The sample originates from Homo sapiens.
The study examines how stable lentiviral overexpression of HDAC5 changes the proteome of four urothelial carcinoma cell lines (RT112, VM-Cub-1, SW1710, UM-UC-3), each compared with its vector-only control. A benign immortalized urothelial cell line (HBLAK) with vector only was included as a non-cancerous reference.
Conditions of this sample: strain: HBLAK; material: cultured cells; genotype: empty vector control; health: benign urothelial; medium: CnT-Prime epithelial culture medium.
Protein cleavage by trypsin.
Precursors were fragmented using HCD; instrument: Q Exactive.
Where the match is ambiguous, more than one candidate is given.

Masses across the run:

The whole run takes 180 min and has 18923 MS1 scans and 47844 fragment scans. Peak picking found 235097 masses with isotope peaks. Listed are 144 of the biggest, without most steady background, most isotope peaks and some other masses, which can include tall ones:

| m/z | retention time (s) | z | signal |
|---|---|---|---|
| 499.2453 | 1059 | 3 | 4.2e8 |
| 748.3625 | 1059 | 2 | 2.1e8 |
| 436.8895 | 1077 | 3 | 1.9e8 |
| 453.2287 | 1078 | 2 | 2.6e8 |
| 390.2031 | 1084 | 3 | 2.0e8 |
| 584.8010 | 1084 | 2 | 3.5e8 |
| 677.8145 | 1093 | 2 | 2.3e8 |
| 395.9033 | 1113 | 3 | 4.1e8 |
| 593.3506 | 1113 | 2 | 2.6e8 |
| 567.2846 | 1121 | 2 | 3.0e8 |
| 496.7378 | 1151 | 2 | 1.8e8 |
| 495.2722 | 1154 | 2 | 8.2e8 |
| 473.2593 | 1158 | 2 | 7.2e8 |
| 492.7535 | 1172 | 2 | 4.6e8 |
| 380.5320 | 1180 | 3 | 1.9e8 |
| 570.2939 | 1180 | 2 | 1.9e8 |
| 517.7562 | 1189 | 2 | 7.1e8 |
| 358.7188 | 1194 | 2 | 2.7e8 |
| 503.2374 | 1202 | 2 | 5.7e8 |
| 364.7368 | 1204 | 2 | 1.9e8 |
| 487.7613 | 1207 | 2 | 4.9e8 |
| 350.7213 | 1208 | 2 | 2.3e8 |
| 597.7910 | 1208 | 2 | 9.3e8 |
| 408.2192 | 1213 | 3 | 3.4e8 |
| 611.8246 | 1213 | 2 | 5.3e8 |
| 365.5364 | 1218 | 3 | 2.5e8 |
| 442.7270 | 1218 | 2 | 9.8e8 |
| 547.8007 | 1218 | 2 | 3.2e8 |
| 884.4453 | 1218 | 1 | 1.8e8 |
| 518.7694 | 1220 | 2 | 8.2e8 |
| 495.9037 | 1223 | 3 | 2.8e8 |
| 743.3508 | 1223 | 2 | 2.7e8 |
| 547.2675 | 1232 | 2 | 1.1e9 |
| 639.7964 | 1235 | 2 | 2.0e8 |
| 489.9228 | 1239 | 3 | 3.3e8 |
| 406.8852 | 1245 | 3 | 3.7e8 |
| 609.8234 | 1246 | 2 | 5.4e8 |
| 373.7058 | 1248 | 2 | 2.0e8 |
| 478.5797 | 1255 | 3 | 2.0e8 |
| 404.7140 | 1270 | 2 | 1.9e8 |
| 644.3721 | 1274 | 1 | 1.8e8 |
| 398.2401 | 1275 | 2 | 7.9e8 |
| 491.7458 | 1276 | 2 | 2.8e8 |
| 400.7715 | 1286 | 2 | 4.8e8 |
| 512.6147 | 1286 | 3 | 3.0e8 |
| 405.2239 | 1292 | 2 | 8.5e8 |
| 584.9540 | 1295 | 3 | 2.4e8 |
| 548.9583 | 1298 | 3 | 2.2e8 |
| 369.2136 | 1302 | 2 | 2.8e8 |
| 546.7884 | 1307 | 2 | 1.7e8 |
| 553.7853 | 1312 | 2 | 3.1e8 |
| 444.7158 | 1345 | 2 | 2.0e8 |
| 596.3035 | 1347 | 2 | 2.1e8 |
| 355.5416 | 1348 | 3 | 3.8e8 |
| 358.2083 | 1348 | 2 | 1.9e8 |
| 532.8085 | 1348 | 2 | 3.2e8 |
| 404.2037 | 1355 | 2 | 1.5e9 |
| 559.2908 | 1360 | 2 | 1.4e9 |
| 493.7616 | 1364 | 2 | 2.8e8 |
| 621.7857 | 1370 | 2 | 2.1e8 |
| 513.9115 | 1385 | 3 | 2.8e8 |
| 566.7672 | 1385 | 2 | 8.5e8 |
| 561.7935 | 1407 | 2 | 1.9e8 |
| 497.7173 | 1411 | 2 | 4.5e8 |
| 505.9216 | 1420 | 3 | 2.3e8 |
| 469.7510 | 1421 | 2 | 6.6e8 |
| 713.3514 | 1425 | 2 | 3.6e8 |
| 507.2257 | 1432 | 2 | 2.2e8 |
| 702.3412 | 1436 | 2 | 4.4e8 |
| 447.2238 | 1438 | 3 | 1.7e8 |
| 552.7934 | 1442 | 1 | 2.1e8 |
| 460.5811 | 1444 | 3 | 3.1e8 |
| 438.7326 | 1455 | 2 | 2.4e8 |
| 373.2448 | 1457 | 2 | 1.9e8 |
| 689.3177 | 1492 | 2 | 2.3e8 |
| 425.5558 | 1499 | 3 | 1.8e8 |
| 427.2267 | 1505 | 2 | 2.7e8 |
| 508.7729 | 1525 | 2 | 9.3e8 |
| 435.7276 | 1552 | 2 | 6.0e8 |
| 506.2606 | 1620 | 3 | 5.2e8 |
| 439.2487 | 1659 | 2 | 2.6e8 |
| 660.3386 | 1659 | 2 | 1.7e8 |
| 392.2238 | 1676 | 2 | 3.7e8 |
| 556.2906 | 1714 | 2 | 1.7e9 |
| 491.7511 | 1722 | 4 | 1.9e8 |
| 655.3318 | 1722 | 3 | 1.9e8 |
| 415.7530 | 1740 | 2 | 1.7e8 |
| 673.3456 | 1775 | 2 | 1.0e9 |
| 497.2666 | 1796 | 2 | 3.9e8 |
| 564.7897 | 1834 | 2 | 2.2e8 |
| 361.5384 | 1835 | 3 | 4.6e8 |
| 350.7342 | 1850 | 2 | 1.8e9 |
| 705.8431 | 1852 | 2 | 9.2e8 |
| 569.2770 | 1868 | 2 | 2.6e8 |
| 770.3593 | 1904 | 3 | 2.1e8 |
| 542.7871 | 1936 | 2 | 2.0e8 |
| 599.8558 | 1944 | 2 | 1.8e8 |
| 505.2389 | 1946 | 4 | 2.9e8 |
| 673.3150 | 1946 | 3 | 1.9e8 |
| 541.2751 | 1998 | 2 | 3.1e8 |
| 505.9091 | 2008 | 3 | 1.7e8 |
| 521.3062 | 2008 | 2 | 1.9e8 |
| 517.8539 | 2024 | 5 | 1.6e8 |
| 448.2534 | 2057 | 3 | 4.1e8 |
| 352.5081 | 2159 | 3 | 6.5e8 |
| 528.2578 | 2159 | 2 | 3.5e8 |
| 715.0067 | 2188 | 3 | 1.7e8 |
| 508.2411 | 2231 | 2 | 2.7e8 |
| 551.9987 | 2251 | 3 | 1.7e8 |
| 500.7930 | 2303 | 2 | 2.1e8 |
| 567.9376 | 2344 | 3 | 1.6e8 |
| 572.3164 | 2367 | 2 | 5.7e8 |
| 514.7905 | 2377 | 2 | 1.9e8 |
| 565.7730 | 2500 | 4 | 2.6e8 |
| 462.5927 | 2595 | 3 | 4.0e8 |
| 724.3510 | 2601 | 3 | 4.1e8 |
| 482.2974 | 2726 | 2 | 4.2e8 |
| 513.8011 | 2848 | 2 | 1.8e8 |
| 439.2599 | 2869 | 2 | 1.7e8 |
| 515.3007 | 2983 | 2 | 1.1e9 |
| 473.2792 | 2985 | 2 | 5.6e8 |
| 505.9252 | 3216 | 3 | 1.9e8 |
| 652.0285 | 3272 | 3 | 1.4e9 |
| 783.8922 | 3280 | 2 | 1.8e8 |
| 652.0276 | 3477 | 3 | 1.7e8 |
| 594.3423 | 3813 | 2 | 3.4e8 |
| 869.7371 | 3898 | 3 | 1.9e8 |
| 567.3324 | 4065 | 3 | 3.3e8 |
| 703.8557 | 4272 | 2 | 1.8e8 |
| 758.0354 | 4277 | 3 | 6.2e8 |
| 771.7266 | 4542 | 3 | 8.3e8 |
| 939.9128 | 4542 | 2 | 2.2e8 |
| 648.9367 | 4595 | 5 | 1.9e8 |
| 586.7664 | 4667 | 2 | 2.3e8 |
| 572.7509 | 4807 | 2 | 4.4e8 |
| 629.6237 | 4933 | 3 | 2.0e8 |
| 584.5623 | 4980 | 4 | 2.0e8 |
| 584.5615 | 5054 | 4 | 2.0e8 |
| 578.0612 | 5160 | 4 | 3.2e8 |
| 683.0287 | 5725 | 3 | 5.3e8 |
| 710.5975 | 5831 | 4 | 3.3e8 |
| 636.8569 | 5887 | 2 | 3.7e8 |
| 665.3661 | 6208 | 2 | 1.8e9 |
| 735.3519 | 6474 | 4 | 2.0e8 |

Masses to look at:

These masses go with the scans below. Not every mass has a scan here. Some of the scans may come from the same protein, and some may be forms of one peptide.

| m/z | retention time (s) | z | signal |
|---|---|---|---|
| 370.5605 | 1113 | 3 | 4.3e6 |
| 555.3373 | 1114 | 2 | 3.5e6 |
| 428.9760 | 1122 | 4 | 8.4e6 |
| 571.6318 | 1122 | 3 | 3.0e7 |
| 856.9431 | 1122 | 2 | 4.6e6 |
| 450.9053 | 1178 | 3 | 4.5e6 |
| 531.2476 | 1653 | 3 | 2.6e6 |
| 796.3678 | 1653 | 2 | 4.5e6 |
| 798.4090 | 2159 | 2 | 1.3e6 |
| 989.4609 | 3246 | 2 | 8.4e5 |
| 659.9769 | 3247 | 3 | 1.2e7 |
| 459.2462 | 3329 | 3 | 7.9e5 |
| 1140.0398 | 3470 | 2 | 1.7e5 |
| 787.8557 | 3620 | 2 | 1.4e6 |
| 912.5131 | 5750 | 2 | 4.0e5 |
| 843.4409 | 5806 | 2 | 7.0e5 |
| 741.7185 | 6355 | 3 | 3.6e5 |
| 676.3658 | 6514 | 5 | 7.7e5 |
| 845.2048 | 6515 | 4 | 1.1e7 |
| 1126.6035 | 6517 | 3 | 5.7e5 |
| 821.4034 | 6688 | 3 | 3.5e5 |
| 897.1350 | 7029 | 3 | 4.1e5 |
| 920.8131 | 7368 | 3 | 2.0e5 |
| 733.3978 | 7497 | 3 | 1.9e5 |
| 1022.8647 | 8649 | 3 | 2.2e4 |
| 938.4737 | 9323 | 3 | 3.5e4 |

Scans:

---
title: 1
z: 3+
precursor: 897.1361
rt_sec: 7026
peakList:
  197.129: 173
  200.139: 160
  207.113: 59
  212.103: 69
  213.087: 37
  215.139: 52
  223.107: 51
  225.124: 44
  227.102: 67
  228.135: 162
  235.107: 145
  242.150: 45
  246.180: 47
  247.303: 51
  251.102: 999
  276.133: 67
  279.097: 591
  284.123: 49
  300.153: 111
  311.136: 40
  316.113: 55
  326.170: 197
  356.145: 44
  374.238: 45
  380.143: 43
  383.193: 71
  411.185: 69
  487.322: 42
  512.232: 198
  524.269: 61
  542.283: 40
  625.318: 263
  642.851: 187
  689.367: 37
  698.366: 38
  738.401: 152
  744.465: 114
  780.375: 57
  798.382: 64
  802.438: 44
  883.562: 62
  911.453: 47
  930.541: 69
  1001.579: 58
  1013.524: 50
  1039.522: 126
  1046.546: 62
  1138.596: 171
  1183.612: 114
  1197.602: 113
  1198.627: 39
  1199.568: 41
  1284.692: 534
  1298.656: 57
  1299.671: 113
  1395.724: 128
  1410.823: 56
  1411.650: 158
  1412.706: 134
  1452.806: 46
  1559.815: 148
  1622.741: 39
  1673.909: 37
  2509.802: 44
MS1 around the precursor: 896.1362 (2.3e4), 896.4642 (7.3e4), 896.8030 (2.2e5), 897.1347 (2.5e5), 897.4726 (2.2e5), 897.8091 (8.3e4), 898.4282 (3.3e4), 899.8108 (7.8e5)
Putative peptide: DYIPVEGELLFQPGEAWKELQVK picked at isotope +1
How sure: 90%
Not ruled out: n/a
Protein: Integrin beta-4 (ITGB4, P16144)
Peaks accounted for:
197.129,internal-PV
200.139,internal-QV-CO
228.135,internal-QV
242.150,internal-LQ
246.180,y2+
251.102,a2+
276.133,internal-FQ
279.097,b2+
284.123,internal-PGE
300.153,internal-GEL
316.113,internal-EGE
326.170,internal-PVE
374.238,y3+
383.193,internal-PVEG
487.322,y4+
512.232,internal-PVEGE
625.318,internal-PVEGEL
642.851,y11++
698.366,y12-NH3++
744.465,y6+
930.541,y7+
1001.579,y8+
1284.692,y11+
1395.724,y12-NH3+
1559.815,y13+

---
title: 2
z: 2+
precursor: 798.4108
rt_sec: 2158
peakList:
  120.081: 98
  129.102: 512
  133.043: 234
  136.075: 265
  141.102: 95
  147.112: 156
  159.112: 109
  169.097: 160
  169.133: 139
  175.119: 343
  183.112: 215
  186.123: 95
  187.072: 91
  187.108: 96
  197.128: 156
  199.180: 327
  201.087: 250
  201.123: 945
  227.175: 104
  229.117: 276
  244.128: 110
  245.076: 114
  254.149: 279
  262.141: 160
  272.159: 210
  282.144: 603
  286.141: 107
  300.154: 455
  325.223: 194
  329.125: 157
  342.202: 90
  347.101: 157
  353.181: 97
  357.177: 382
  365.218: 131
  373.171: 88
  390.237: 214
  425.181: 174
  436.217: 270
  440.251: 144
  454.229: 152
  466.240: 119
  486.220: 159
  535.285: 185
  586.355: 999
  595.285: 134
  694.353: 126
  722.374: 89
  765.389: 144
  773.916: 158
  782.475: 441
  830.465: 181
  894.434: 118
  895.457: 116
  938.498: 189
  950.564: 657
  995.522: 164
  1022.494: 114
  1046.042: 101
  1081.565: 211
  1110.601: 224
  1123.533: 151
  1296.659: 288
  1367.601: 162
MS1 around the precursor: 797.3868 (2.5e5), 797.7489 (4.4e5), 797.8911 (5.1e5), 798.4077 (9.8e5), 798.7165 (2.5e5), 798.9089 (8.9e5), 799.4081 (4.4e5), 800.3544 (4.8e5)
Putative peptide: (+42.01)-ASVGEC(+57.02)PAPVPVKDK
How sure: 99%
Not ruled out: n/a
Protein: ATP synthase F(0) complex subunit f, mitochondrial (ATP5MF, P56134)
Peaks accounted for:
129.102,y1-H2O+
133.043,immonium C(cam)
147.112,y1+
201.087,b2+
244.128,y2-H2O+
262.141,y2+
272.159,a3+
282.144,b3-H2O+
286.141,internal-VGE
300.154,b3+
325.223,internal-PVK
329.125,internal-C(+57.02)PA
347.101,internal-GEC(+57.02)
357.177,b4+
365.218,internal-PAPV
373.171,internal-SVGE
390.237,y3+
440.251,internal-PVKD
486.220,b5+
586.355,y5+
782.475,y7+
950.564,y9+
1110.601,y10+
1296.659,y12+

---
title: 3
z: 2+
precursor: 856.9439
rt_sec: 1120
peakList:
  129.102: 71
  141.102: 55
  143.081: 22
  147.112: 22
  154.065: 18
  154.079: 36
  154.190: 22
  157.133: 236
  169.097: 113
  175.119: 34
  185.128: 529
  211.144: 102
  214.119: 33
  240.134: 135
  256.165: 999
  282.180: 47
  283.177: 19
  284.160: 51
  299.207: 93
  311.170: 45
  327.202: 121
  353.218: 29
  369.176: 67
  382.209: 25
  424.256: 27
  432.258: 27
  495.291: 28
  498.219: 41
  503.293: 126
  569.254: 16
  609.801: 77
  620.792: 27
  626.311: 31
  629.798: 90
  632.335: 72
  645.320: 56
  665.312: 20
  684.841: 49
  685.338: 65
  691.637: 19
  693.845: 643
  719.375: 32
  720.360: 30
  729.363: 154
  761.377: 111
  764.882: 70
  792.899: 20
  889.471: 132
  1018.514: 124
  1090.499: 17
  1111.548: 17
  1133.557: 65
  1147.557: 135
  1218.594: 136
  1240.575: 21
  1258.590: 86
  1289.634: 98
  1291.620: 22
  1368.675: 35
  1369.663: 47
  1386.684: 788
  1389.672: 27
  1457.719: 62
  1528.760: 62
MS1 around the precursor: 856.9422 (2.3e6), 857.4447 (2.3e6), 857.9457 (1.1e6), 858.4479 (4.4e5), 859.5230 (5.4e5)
Putative peptide: ALAAPAAEEKEEAREK
How sure: 99%
Not ruled out: n/a
Protein: Large neutral amino acids transporter small subunit 1 (SLC7A5, Q01650)
Peaks accounted for:
129.102,y1-H2O+
141.102,internal-AP-CO
143.081,internal-AA
147.112,y1+
157.133,a2+
169.097,internal-AP
185.128,b2+
240.134,internal-AAP
256.165,b3+
299.207,a4+
311.170,internal-AAPA
327.202,b4+
353.218,internal-LAAP
369.176,internal-PAAE
424.256,b5+
432.258,y3+
495.291,b6+
498.219,internal-PAAEE
503.293,y4+
609.801,y10++
626.311,internal-PAAEEK
632.335,y5+
645.320,y11++
684.841,y12-H2O++
685.338,y12-NH3++
693.845,y12++
719.375,b14++
720.360,y13-H2O++
729.363,y13++
761.377,y6+
764.882,y14++
889.471,y7+
1018.514,y8+
1147.557,y9+
1218.594,y10+
1289.634,y11+
1368.675,y12-H2O+
1369.663,y12-NH3+
1386.684,y12+
1457.719,y13+
1528.760,y14+

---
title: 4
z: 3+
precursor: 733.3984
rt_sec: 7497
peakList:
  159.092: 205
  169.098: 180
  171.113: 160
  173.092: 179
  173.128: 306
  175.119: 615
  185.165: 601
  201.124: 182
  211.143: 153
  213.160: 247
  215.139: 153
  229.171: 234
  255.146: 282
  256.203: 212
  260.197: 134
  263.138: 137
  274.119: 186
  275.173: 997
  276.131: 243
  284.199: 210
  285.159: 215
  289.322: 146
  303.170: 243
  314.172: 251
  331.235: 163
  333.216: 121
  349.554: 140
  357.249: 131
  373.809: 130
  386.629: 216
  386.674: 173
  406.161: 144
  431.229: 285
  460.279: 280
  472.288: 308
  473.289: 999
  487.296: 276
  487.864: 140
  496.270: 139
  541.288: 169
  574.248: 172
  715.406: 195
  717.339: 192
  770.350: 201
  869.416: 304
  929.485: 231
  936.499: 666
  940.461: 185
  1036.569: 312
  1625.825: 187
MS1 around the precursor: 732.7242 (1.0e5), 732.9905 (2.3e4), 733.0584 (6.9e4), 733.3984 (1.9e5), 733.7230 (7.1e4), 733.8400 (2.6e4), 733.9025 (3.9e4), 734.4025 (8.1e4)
Putative peptide: LVAC(+57.02)LC(+57.02)VLLLTAVNC(+57.02)YSVK picked at isotope +2
How sure: 90%
Not ruled out: n/a
Protein: Large neutral amino acids transporter small subunit 1 (SLC7A5, Q01650)
Peaks accounted for:
185.165,a2+
213.160,b2+
256.203,a3+
284.199,b3+
333.216,y3+
496.270,y4+
717.339,b6+
770.350,y6+
869.416,y7+
929.485,b8+
940.461,y8+

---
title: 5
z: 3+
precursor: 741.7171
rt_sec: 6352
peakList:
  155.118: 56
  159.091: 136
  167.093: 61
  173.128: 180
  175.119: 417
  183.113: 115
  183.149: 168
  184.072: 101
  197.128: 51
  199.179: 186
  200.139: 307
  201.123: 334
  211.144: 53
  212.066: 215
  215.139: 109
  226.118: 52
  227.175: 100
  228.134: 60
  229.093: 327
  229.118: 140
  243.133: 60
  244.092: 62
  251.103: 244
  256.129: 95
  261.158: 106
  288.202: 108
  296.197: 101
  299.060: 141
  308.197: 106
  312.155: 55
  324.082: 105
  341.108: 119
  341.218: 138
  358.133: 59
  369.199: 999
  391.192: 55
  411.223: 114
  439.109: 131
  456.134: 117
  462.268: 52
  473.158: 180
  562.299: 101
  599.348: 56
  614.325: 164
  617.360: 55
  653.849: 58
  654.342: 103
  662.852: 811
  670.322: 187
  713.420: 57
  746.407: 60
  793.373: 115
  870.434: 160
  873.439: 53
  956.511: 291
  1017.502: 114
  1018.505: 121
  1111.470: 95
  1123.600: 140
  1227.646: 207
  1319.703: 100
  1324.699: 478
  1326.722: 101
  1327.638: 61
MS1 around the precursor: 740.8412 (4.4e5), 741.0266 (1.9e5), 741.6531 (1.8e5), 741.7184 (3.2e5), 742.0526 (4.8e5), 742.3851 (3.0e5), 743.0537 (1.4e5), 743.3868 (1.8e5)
Putative peptide: NNEDISIIPPLFTVSVDH(+57.02)R
How sure: 90%
Not ruled out: n/a
Protein: Translocon-associated protein subunit delta (SSR4, P51571)
Peaks accounted for:
173.128,internal-IS-CO
175.119,y1+
183.113,internal-IS-H2O
183.149,internal-IP-CO
199.179,internal-II-CO
201.123,internal-IS
211.144,internal-IP
212.066,b2-NH3+
227.175,internal-II
229.093,b2+
229.118,internal-DI
244.092,internal-NE
261.158,internal-LF
308.197,internal-IPP
341.108,b3-NH3+
358.133,b3+
369.199,y2+
456.134,b4-NH3+
473.158,b4+
614.325,y10++
653.849,y11-H2O++
654.342,y11-NH3++
662.852,y11++
670.322,y5+
870.434,y7+
1017.502,y8+
1018.505,y8+ isotope
1227.646,y10+
1324.699,y11+

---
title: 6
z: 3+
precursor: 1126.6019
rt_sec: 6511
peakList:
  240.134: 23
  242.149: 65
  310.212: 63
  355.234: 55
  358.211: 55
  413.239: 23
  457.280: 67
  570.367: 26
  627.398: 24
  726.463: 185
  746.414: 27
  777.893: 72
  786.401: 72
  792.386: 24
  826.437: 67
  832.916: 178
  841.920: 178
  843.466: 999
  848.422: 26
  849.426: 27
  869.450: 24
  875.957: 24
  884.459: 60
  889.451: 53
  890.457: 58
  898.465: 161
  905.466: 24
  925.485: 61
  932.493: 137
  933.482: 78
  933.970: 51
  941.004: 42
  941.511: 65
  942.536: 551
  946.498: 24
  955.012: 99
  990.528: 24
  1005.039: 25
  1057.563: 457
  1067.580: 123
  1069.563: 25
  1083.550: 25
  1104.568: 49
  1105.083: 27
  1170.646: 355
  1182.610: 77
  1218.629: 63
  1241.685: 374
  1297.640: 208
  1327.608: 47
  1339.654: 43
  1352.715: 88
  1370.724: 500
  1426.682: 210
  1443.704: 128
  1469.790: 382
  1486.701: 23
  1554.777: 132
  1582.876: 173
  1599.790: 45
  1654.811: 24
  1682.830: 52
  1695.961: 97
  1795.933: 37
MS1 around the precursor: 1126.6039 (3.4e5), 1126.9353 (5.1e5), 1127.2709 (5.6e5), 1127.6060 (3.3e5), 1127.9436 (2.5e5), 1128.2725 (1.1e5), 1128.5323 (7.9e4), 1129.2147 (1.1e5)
Putative peptide: VPLFIRPEDDDEKQLLVEAIDVPAGTATLGR
How sure: 99%
Not ruled out: n/a
Protein: Integrin beta-4 (ITGB4, P16144)
Peaks accounted for:
242.149,internal-QL
310.212,b3+
355.234,internal-QLL
358.211,internal-PLF
413.239,internal-LVEA
457.280,b4+
570.367,b5+
627.398,internal-PLFIR
726.463,b6+
746.414,y8+
777.893,b13++
826.437,y9-NH3+
832.916,b14-H2O++
841.920,b14++
843.466,y9+
889.451,b15-H2O++
898.465,b15++
942.536,y10+
946.498,b16-NH3++
955.012,b16++
1057.563,y11+
1067.580,b9+
1170.646,y12+
1182.610,b10+
1218.629,b21++
1241.685,y13+
1297.640,b11+
1352.715,y14-H2O+
1370.724,y14+
1426.682,b12+
1469.790,y15+
1554.777,b13+
1582.876,y16+
1682.830,b14+
1695.961,y17+
1795.933,b15+

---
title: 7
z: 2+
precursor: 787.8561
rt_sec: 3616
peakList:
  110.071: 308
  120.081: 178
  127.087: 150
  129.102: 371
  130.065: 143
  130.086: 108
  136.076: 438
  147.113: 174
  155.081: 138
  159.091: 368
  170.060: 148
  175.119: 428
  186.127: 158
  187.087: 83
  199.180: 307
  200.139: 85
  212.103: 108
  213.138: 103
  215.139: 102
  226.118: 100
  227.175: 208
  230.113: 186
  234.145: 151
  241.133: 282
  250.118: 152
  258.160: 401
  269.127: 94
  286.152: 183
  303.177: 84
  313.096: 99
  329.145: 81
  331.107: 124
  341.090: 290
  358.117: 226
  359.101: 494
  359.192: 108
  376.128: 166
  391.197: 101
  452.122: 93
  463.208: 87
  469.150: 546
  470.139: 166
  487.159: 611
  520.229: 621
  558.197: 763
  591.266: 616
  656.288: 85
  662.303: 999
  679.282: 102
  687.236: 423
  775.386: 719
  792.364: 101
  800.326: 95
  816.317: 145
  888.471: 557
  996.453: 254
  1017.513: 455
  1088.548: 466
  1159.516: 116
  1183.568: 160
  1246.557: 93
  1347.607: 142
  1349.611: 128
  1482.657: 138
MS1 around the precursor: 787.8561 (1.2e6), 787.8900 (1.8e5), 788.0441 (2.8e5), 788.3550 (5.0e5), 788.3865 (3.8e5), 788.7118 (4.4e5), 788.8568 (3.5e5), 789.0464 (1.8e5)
Putative peptide: C(+57.02)NTQ(-17.03)AELLAAGC(+57.02)QR
How sure: 70%
Not ruled out: C(+57.02)N(-17.03)TQAELLAAGC(+57.02)QR (confidence 5%)
Protein: Integrin beta-4 (ITGB4, P16144), if the peptide is right
Peaks accounted for, taking the likeliest candidate:
175.119,y1+
199.180,internal-LL-CO
227.175,internal-LL
286.152,y2-NH3+
303.177,y2+
358.117,b3-H2O+
359.101,b3-NH3+
376.128,b3+
463.208,y3+
469.150,b4-H2O+
487.159,b4+
520.229,y4+
558.197,b5+
591.266,y5+
662.303,y6+
687.236,b6+
775.386,y7+
800.326,b7+
888.471,y8+
1017.513,y9+
1088.548,y10+

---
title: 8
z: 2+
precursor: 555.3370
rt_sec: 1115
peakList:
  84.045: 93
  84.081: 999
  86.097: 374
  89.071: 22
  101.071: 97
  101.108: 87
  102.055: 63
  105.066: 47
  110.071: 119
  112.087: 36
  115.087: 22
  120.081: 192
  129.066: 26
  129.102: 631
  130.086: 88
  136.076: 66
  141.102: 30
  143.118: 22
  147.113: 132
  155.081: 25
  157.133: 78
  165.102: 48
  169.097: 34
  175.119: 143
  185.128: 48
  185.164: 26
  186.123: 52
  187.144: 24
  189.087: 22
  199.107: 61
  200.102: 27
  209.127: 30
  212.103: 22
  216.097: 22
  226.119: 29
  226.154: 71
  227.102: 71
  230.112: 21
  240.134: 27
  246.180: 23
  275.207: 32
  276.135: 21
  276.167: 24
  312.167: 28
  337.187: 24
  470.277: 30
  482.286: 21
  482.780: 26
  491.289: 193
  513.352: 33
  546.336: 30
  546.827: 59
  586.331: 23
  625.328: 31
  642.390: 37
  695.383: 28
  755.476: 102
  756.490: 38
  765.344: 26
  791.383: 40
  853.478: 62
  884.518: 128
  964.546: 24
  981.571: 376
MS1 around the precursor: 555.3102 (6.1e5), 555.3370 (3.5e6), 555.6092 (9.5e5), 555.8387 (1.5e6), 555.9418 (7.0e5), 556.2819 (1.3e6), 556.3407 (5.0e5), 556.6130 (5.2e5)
Putative peptide: KPELERPIK
How sure: 99%
Not ruled out: n/a
Protein: Large neutral amino acids transporter small subunit 1 (SLC7A5, Q01650)
Peaks accounted for:
84.045,immonium E-H2O
84.081,immonium K-NH3
86.097,immonium L/I
101.108,a1+
102.055,immonium E
112.087,immonium R-NH3
129.102,y1-H2O+
130.086,y1-NH3+
147.113,y1+
209.127,b2-NH3+
226.154,b2+
337.187,b3-H2O+
482.286,b8++
482.780,y8-NH3++
491.289,y8++
513.352,y4+
546.336,precursor-H2O++
546.827,precursor-NH3++
625.328,internal-PELER
642.390,y5+
755.476,y6+
884.518,y7+
964.546,y8-NH3+
981.571,y8+

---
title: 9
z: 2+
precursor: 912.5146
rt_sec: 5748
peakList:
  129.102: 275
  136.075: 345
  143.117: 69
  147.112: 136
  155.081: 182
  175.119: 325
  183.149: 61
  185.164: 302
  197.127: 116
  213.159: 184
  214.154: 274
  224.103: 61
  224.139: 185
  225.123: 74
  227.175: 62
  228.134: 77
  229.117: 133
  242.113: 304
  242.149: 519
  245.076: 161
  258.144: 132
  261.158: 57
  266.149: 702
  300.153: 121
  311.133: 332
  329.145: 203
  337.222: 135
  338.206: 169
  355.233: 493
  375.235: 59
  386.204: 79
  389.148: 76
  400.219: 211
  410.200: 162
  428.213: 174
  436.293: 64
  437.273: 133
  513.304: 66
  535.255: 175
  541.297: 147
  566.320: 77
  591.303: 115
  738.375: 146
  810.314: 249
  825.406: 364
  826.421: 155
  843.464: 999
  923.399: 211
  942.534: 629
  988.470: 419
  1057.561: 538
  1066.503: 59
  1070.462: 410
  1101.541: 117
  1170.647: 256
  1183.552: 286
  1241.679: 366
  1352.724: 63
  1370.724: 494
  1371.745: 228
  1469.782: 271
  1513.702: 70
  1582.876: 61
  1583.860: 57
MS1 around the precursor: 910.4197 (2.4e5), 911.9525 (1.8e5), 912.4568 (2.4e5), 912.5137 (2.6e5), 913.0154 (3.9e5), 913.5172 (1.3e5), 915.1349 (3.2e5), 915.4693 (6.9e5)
Against scan 6, the neutral mass is about 1553.77 Da lighter. Recurring here: that scan's y9+, y10+, y11+, y12+, y13+, y14+, y15+ and y16+.
Putative peptide: QLLVEAIDVPAGTATLGR
How sure: 99%
Not ruled out: n/a
Protein: Integrin beta-4 (ITGB4, P16144)
Peaks accounted for:
175.119,y1+
197.127,internal-VP
214.154,a2+
224.139,b2-H2O+
225.123,b2-NH3+
227.175,internal-LL
229.117,internal-VE
242.149,b2+
300.153,internal-VEA
337.222,b3-H2O+
338.206,b3-NH3+
355.233,b3+
436.293,b4-H2O+
437.273,b4-NH3+
566.320,b5-NH3+
843.464,y9+
942.534,y10+
1057.561,y11+
1170.647,y12+
1241.679,y13+
1352.724,y14-H2O+
1370.724,y14+
1469.782,y15+
1582.876,y16+
Likely co-fragmented peptide: VLPGSSVLFLC(+57.02)DMQEK/2 at m/z 911.96, with y1+ 147.112, b2+ 213.159, y4+ 535.255, b6+ 541.297, y6+ 810.314, y7+ 923.399, y8+ 1070.462, y9+ 1183.552, y13+ 1513.702

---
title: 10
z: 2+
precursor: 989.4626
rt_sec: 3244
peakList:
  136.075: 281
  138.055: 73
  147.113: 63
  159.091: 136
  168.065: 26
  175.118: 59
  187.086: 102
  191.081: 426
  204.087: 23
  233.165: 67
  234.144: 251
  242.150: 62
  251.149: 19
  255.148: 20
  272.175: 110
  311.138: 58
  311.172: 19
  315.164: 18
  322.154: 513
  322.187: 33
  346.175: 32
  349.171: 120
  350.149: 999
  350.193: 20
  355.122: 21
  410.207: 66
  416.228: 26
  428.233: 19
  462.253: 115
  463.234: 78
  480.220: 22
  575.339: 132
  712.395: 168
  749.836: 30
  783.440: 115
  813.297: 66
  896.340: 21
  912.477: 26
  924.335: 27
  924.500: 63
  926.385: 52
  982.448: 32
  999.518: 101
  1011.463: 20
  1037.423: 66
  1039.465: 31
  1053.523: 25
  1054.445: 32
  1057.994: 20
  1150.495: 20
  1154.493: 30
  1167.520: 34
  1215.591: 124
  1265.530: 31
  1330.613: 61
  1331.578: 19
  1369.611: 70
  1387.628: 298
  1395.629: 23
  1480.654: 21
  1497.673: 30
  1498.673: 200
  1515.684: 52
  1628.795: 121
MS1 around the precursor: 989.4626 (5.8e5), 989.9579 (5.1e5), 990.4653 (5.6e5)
Putative peptide: YWIQGDSESEAHLLDSK
How sure: 99%
Not ruled out: n/a
Protein: Integrin beta-4 (ITGB4, P16144)
Peaks accounted for:
136.075,immonium Y
147.113,y1+
159.091,immonium W
234.144,y2+
242.150,internal-IQ
251.149,internal-HL
322.154,a2+
322.187,internal-AHL
349.171,y3+
350.149,b2+
462.253,y4+
463.234,b3+
575.339,y5+
712.395,y6+
749.836,b13-H2O++
783.440,y7+
912.477,y8+
999.518,y9+
1215.591,y11+
1330.613,y12+
1369.611,y13-H2O+
1387.628,y13+
1497.673,y14-H2O+
1498.673,b13-H2O+
1515.684,y14+
1628.795,y15+

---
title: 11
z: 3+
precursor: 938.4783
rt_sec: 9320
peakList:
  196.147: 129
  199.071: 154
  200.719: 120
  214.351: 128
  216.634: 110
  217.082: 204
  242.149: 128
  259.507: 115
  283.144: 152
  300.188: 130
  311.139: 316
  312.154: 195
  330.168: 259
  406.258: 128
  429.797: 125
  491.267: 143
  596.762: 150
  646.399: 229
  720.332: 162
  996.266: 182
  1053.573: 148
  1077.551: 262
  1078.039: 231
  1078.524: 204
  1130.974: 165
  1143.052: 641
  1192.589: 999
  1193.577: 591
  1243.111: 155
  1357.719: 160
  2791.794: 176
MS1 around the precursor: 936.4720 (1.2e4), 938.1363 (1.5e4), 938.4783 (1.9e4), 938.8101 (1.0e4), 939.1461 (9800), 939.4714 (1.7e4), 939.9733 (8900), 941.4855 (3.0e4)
Putative peptide: ESIVVMESSFQITEETQIDTTLRR picked at isotope +1
How sure: 90%
Not ruled out: n/a
Protein: Integrin beta-4 (ITGB4, P16144)
Peaks accounted for:
199.071,b2-H2O+
217.082,b2+
242.149,internal-QI
312.154,b3-H2O+
330.168,b3+
646.399,y5+
1077.551,y18++
1143.052,y19++
1192.589,y20++

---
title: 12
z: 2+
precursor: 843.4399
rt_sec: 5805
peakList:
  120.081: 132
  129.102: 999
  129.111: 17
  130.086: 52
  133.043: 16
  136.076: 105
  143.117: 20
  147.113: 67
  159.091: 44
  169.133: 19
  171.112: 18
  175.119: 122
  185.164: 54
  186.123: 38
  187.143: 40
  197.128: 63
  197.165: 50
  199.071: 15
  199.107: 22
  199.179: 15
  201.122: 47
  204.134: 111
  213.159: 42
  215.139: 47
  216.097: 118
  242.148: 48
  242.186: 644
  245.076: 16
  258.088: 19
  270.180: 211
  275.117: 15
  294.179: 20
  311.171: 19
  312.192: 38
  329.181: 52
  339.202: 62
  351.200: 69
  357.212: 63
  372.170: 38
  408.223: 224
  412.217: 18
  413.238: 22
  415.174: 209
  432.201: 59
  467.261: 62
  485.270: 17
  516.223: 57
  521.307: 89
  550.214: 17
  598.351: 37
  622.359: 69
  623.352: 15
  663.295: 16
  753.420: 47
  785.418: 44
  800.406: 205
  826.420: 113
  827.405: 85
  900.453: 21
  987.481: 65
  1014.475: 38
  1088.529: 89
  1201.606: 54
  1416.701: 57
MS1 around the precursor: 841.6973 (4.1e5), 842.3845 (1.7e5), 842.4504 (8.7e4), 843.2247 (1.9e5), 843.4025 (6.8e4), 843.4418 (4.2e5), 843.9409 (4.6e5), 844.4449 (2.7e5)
Putative peptide: (+57.02)-VLSQLTSDYTIGFGK
How sure: 70%
Not ruled out: n/a
Protein: Integrin beta-4 (ITGB4, P16144), if the peptide is right
Peaks accounted for:
120.081,immonium F
129.102,a1+
130.086,y1-NH3+
136.076,immonium Y
143.117,internal-IG-CO
147.113,y1+
171.112,internal-IG
186.123,y2-H2O+
187.143,internal-LT-CO
197.128,internal-LT-H2O
201.122,internal-LS
204.134,y2+
215.139,internal-LT
216.097,internal-SQ
242.148,internal-QL
242.186,a2+
270.180,b2+
311.171,internal-LSQ-H2O
329.181,internal-LSQ
339.202,b3-H2O+
351.200,y3+
357.212,b3+
408.223,y4+
467.261,b4-H2O+
485.270,b4+
521.307,y5+
598.351,b5+
622.359,y6+
785.418,y7+
900.453,y8+
987.481,y9+
1088.529,y10+
1201.606,y11+
1416.701,y13+

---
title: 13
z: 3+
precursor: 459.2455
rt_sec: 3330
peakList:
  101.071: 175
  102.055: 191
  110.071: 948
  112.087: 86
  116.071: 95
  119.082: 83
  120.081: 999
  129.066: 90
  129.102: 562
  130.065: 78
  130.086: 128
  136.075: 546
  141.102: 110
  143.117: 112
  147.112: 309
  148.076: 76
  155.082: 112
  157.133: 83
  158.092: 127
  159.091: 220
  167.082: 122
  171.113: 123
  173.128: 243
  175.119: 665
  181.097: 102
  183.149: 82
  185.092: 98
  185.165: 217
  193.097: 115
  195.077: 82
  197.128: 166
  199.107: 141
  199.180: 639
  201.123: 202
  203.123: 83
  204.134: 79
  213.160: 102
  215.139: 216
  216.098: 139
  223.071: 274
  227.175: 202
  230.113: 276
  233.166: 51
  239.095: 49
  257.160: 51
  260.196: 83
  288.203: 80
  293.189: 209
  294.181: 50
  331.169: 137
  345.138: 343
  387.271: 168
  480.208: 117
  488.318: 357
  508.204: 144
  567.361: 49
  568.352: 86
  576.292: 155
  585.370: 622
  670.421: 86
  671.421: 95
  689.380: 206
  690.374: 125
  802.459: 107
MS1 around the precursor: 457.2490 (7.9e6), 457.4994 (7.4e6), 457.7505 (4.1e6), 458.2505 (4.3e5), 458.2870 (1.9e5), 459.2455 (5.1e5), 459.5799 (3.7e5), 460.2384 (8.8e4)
Putative peptide: TQDYPSVPTLVR
How sure: 99%
Not ruled out: n/a
Protein: Integrin beta-4 (ITGB4, P16144)
Peaks accounted for:
101.071,immonium Q
112.087,immonium R-NH3
136.075,immonium Y
158.092,y1-NH3+
175.119,y1+
230.113,b2+
257.160,y2-NH3+
293.189,y5++
345.138,b3+
387.271,y3+
480.208,a4+
488.318,y4+
508.204,b4+
567.361,y5-H2O+
585.370,y5+

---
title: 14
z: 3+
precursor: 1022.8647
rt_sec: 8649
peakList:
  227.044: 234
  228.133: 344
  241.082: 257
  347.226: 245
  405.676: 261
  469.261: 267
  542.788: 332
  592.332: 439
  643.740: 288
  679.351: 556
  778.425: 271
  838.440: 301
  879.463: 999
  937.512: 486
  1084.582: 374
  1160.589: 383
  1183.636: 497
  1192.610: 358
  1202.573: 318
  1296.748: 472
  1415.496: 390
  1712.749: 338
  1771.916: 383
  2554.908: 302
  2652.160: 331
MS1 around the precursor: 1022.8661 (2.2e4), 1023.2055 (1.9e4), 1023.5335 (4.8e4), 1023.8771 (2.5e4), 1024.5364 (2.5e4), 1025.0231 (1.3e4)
Putative peptide: DRPQDIIVFVIGGATYEEALTVYNLNR
How sure: 90%
Not ruled out: n/a
Protein: Vacuolar protein sorting-associated protein 45 (VPS45, Q9NRW7)
Peaks accounted for:
228.133,internal-NL
469.261,b8++
542.788,b9++
592.332,b10++
679.351,y5+
778.425,y6+
838.440,b7+
879.463,y7+
937.512,b8+
1084.582,b9+
1183.636,b10+
1192.610,y10+
1296.748,b11+

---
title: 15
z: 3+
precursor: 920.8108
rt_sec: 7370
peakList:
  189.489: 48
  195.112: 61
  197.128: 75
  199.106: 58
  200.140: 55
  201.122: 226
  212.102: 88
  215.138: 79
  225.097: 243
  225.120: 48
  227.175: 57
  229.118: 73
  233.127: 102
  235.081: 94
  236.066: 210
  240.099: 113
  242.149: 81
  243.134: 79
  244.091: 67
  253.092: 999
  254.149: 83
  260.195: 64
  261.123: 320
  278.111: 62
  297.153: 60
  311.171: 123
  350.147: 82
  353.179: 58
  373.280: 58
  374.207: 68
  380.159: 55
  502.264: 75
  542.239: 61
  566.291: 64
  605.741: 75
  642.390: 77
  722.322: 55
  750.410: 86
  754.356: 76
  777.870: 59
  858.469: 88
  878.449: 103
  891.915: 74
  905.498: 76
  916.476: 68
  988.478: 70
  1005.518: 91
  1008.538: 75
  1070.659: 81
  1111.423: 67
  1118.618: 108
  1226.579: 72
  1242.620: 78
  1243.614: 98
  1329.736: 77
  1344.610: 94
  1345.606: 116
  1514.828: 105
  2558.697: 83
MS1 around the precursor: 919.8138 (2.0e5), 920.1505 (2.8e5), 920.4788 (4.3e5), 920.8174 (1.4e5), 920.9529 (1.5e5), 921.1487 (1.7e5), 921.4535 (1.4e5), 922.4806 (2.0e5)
Putative peptide: DHPYIQYNVLWEEGKAALEQLLK picked at isotope +3
How sure: 75%
Not ruled out: DHPYIQYN(+0.98)VLWEEGKAALEQLLK picked at isotope +2 (confidence 10%)
Protein: Symplekin (SYMPK, Q92797)
Peaks accounted for, taking the likeliest candidate:
225.097,a2+
235.081,b2-H2O+
253.092,b2+
260.195,y2+
350.147,b3+
373.280,y3+
374.207,internal-PYI
502.264,internal-PYIQ
754.356,b6+
1070.659,y10+
1226.579,b10-NH3+
1243.614,b10+
1514.828,y13+

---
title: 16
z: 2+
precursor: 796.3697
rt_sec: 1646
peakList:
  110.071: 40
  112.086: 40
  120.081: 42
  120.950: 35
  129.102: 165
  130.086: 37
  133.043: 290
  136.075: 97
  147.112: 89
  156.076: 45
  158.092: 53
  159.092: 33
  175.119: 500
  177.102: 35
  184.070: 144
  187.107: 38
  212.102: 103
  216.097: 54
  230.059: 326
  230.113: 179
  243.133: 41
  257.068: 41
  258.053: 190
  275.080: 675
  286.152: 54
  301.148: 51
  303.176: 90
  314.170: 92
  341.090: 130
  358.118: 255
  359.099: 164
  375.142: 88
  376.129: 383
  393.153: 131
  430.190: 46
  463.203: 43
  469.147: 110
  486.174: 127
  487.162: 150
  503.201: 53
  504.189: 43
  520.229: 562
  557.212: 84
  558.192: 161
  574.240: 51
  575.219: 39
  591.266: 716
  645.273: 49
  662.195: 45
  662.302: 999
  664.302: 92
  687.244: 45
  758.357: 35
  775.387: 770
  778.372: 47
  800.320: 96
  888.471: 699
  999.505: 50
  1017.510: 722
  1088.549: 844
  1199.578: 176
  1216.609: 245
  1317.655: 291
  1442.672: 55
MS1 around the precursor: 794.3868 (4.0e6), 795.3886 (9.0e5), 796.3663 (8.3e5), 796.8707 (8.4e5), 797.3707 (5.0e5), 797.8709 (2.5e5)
Putative peptide: C(+57.02)NTQAELLAAGC(+57.02)QR
How sure: 99%
Not ruled out: n/a
Protein: Integrin beta-4 (ITGB4, P16144)
Peaks accounted for:
112.086,immonium R-NH3
133.043,a1+
158.092,y1-NH3+
175.119,y1+
212.102,internal-TQ-H2O
216.097,internal-NT
230.113,internal-TQ
243.133,internal-EL
257.068,b2-H2O+
258.053,b2-NH3+
275.080,b2+
286.152,y2-NH3+
301.148,internal-TQA
303.176,y2+
314.170,internal-AEL
358.118,b3-H2O+
359.099,b3-NH3+
376.129,b3+
430.190,internal-TQAE
463.203,y3+
486.174,b4-H2O+
487.162,b4-NH3+
503.201,y4-NH3+
504.189,b4+
520.229,y4+
557.212,b5-H2O+
558.192,b5-NH3+
574.240,y5-NH3+
575.219,b5+
591.266,y5+
645.273,y6-NH3+
662.302,y6+
687.244,b6-NH3+
758.357,y7-NH3+
775.387,y7+
800.320,b7-NH3+
888.471,y8+
999.505,y9-H2O+
1017.510,y9+
1088.549,y10+
1199.578,y11-NH3+
1216.609,y11+
1317.655,y12+

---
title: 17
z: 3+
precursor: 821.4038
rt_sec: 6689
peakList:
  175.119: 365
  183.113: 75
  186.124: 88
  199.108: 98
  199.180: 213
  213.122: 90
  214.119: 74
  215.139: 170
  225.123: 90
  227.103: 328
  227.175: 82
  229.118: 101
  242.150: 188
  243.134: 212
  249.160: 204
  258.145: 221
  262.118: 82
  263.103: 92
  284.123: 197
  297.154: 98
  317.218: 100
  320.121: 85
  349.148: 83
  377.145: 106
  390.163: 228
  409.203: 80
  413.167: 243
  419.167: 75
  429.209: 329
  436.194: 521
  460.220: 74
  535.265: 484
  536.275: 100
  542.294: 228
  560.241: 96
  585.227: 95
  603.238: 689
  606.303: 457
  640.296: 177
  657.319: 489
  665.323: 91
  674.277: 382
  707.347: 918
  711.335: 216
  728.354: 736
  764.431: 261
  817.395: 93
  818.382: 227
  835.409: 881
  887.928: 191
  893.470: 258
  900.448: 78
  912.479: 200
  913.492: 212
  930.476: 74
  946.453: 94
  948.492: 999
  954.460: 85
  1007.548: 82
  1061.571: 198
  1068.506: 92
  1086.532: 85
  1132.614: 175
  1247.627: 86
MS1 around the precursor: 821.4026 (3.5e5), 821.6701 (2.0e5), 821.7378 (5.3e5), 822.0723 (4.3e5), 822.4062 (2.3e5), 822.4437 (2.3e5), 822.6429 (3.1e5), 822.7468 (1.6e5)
Putative peptide: (+57.02)-ISGNLDAPEGGFDAILQTAVC(+57.02)TR
How sure: 70%
Not ruled out: n/a
Protein: Integrin beta-4 (ITGB4, P16144), if the peptide is right
Peaks accounted for:
175.119,y1+
199.108,internal-PE-CO
199.180,internal-IL-CO
227.103,internal-PE
227.175,internal-IL
229.118,internal-LD
242.150,internal-LQ
258.145,b2+
262.118,internal-GGF
263.103,internal-FD
284.123,internal-DAP
297.154,b3-H2O+
320.121,internal-GFD
377.145,internal-GGFD
409.203,y7-H2O++
413.167,internal-DAPE
419.167,y3-NH3+
429.209,b4+
436.194,y3+
535.265,y4+
542.294,b5+
603.238,internal-PEGGFD
606.303,y5+
640.296,b6-NH3+
657.319,b6+
707.347,y6+
711.335,b7-NH3+
728.354,b7+
817.395,y7-H2O+
818.382,y7-NH3+
835.409,y7+
930.476,y8-H2O+
948.492,y8+
954.460,b9+
1061.571,y9+
1068.506,b11+
1132.614,y10+
1247.627,y11+

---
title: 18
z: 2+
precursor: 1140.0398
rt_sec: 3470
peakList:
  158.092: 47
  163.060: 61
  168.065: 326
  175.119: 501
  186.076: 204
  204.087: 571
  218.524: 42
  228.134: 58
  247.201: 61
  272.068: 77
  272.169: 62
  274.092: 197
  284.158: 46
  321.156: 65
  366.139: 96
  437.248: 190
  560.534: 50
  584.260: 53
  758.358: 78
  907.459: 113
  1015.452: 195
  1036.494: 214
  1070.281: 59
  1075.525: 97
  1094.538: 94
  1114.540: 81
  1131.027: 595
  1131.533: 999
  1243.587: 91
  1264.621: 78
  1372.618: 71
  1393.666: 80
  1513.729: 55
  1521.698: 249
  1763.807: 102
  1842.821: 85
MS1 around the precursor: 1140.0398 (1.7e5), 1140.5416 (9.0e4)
Putative peptide: EC(+57.02)AQLRQEVEENLNEVYR
How sure: 99%
Not ruled out: n/a
Protein: Integrin beta-4 (ITGB4, P16144)
Peaks accounted for:
158.092,y1-NH3+
175.119,y1+
228.134,internal-NL
272.068,b2-H2O+
321.156,y2-NH3+
437.248,y3+
584.260,b5-H2O+
758.358,b6+
907.459,y7+
1015.452,b8+
1036.494,y8+
1075.525,y17++
1114.540,b9+
1131.027,precursor-H2O++
1131.533,precursor-NH3++
1243.587,b10+
1264.621,y10+
1372.618,b11+
1393.666,y11+
1521.698,y12+
1842.821,b15+

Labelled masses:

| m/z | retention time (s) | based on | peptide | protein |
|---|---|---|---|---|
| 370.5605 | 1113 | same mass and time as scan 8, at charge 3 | KPELERPIK | SLC7A5 |
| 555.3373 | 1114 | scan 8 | KPELERPIK | SLC7A5 |
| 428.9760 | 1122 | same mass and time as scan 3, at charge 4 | ALAAPAAEEKEEAREK | SLC7A5 |
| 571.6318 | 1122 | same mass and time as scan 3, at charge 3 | ALAAPAAEEKEEAREK | SLC7A5 |
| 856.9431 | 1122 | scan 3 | ALAAPAAEEKEEAREK | SLC7A5 |
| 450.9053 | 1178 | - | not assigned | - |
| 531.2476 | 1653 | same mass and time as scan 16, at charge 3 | C(+57.02)NTQAELLAAGC(+57.02)QR | ITGB4 |
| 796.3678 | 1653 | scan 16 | C(+57.02)NTQAELLAAGC(+57.02)QR | ITGB4 |
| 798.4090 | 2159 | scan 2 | (+42.01)-ASVGEC(+57.02)PAPVPVKDK | ATP5MF |
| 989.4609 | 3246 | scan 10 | YWIQGDSESEAHLLDSK | ITGB4 |
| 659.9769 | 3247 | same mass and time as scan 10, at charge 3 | YWIQGDSESEAHLLDSK | ITGB4 |
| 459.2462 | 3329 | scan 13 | TQDYPSVPTLVR | ITGB4 |
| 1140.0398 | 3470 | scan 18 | EC(+57.02)AQLRQEVEENLNEVYR | ITGB4 |
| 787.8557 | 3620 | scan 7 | C(+57.02)NTQ(-17.03)AELLAAGC(+57.02)QR (uncertain) | ITGB4, if the peptide is right |
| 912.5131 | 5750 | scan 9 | QLLVEAIDVPAGTATLGR | ITGB4 |
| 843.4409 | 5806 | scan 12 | (+57.02)-VLSQLTSDYTIGFGK (uncertain) | ITGB4, if the peptide is right |
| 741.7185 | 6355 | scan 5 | NNEDISIIPPLFTVSVDH(+57.02)R | SSR4 |
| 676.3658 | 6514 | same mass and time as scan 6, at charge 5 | VPLFIRPEDDDEKQLLVEAIDVPAGTATLGR | ITGB4 |
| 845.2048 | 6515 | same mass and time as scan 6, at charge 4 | VPLFIRPEDDDEKQLLVEAIDVPAGTATLGR | ITGB4 |
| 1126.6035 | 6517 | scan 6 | VPLFIRPEDDDEKQLLVEAIDVPAGTATLGR | ITGB4 |
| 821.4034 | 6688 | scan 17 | (+57.02)-ISGNLDAPEGGFDAILQTAVC(+57.02)TR (uncertain) | ITGB4, if the peptide is right |
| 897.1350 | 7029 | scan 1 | DYIPVEGELLFQPGEAWKELQVK picked at isotope +1 | ITGB4 |
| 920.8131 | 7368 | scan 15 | DHPYIQYNVLWEEGKAALEQLLK picked at isotope +3 (uncertain) | SYMPK |
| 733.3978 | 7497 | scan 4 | LVAC(+57.02)LC(+57.02)VLLLTAVNC(+57.02)YSVK picked at isotope +2 | SLC7A5 |
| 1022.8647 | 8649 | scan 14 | DRPQDIIVFVIGGATYEEALTVYNLNR | VPS45 |
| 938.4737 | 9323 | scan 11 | ESIVVMESSFQITEETQIDTTLRR picked at isotope +1 | ITGB4 |

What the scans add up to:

- Scans 1, 6, 9, 10, 11, 13, 16 and 18: 8 peptides of Integrin beta-4 (ITGB4, P16144). These scans cover residues 61-98, 301-312, 839-856, 946-976, 1038-1060 and 1161-1177 of its 1822 residues. Scans 7, 12 and 17 may belong here too.
- Scans 3, 4 and 8: 3 peptides of Large neutral amino acids transporter small subunit 1 (SLC7A5, Q01650). These scans cover residues 10-25, 173-191 and 422-430 of its 507 residues.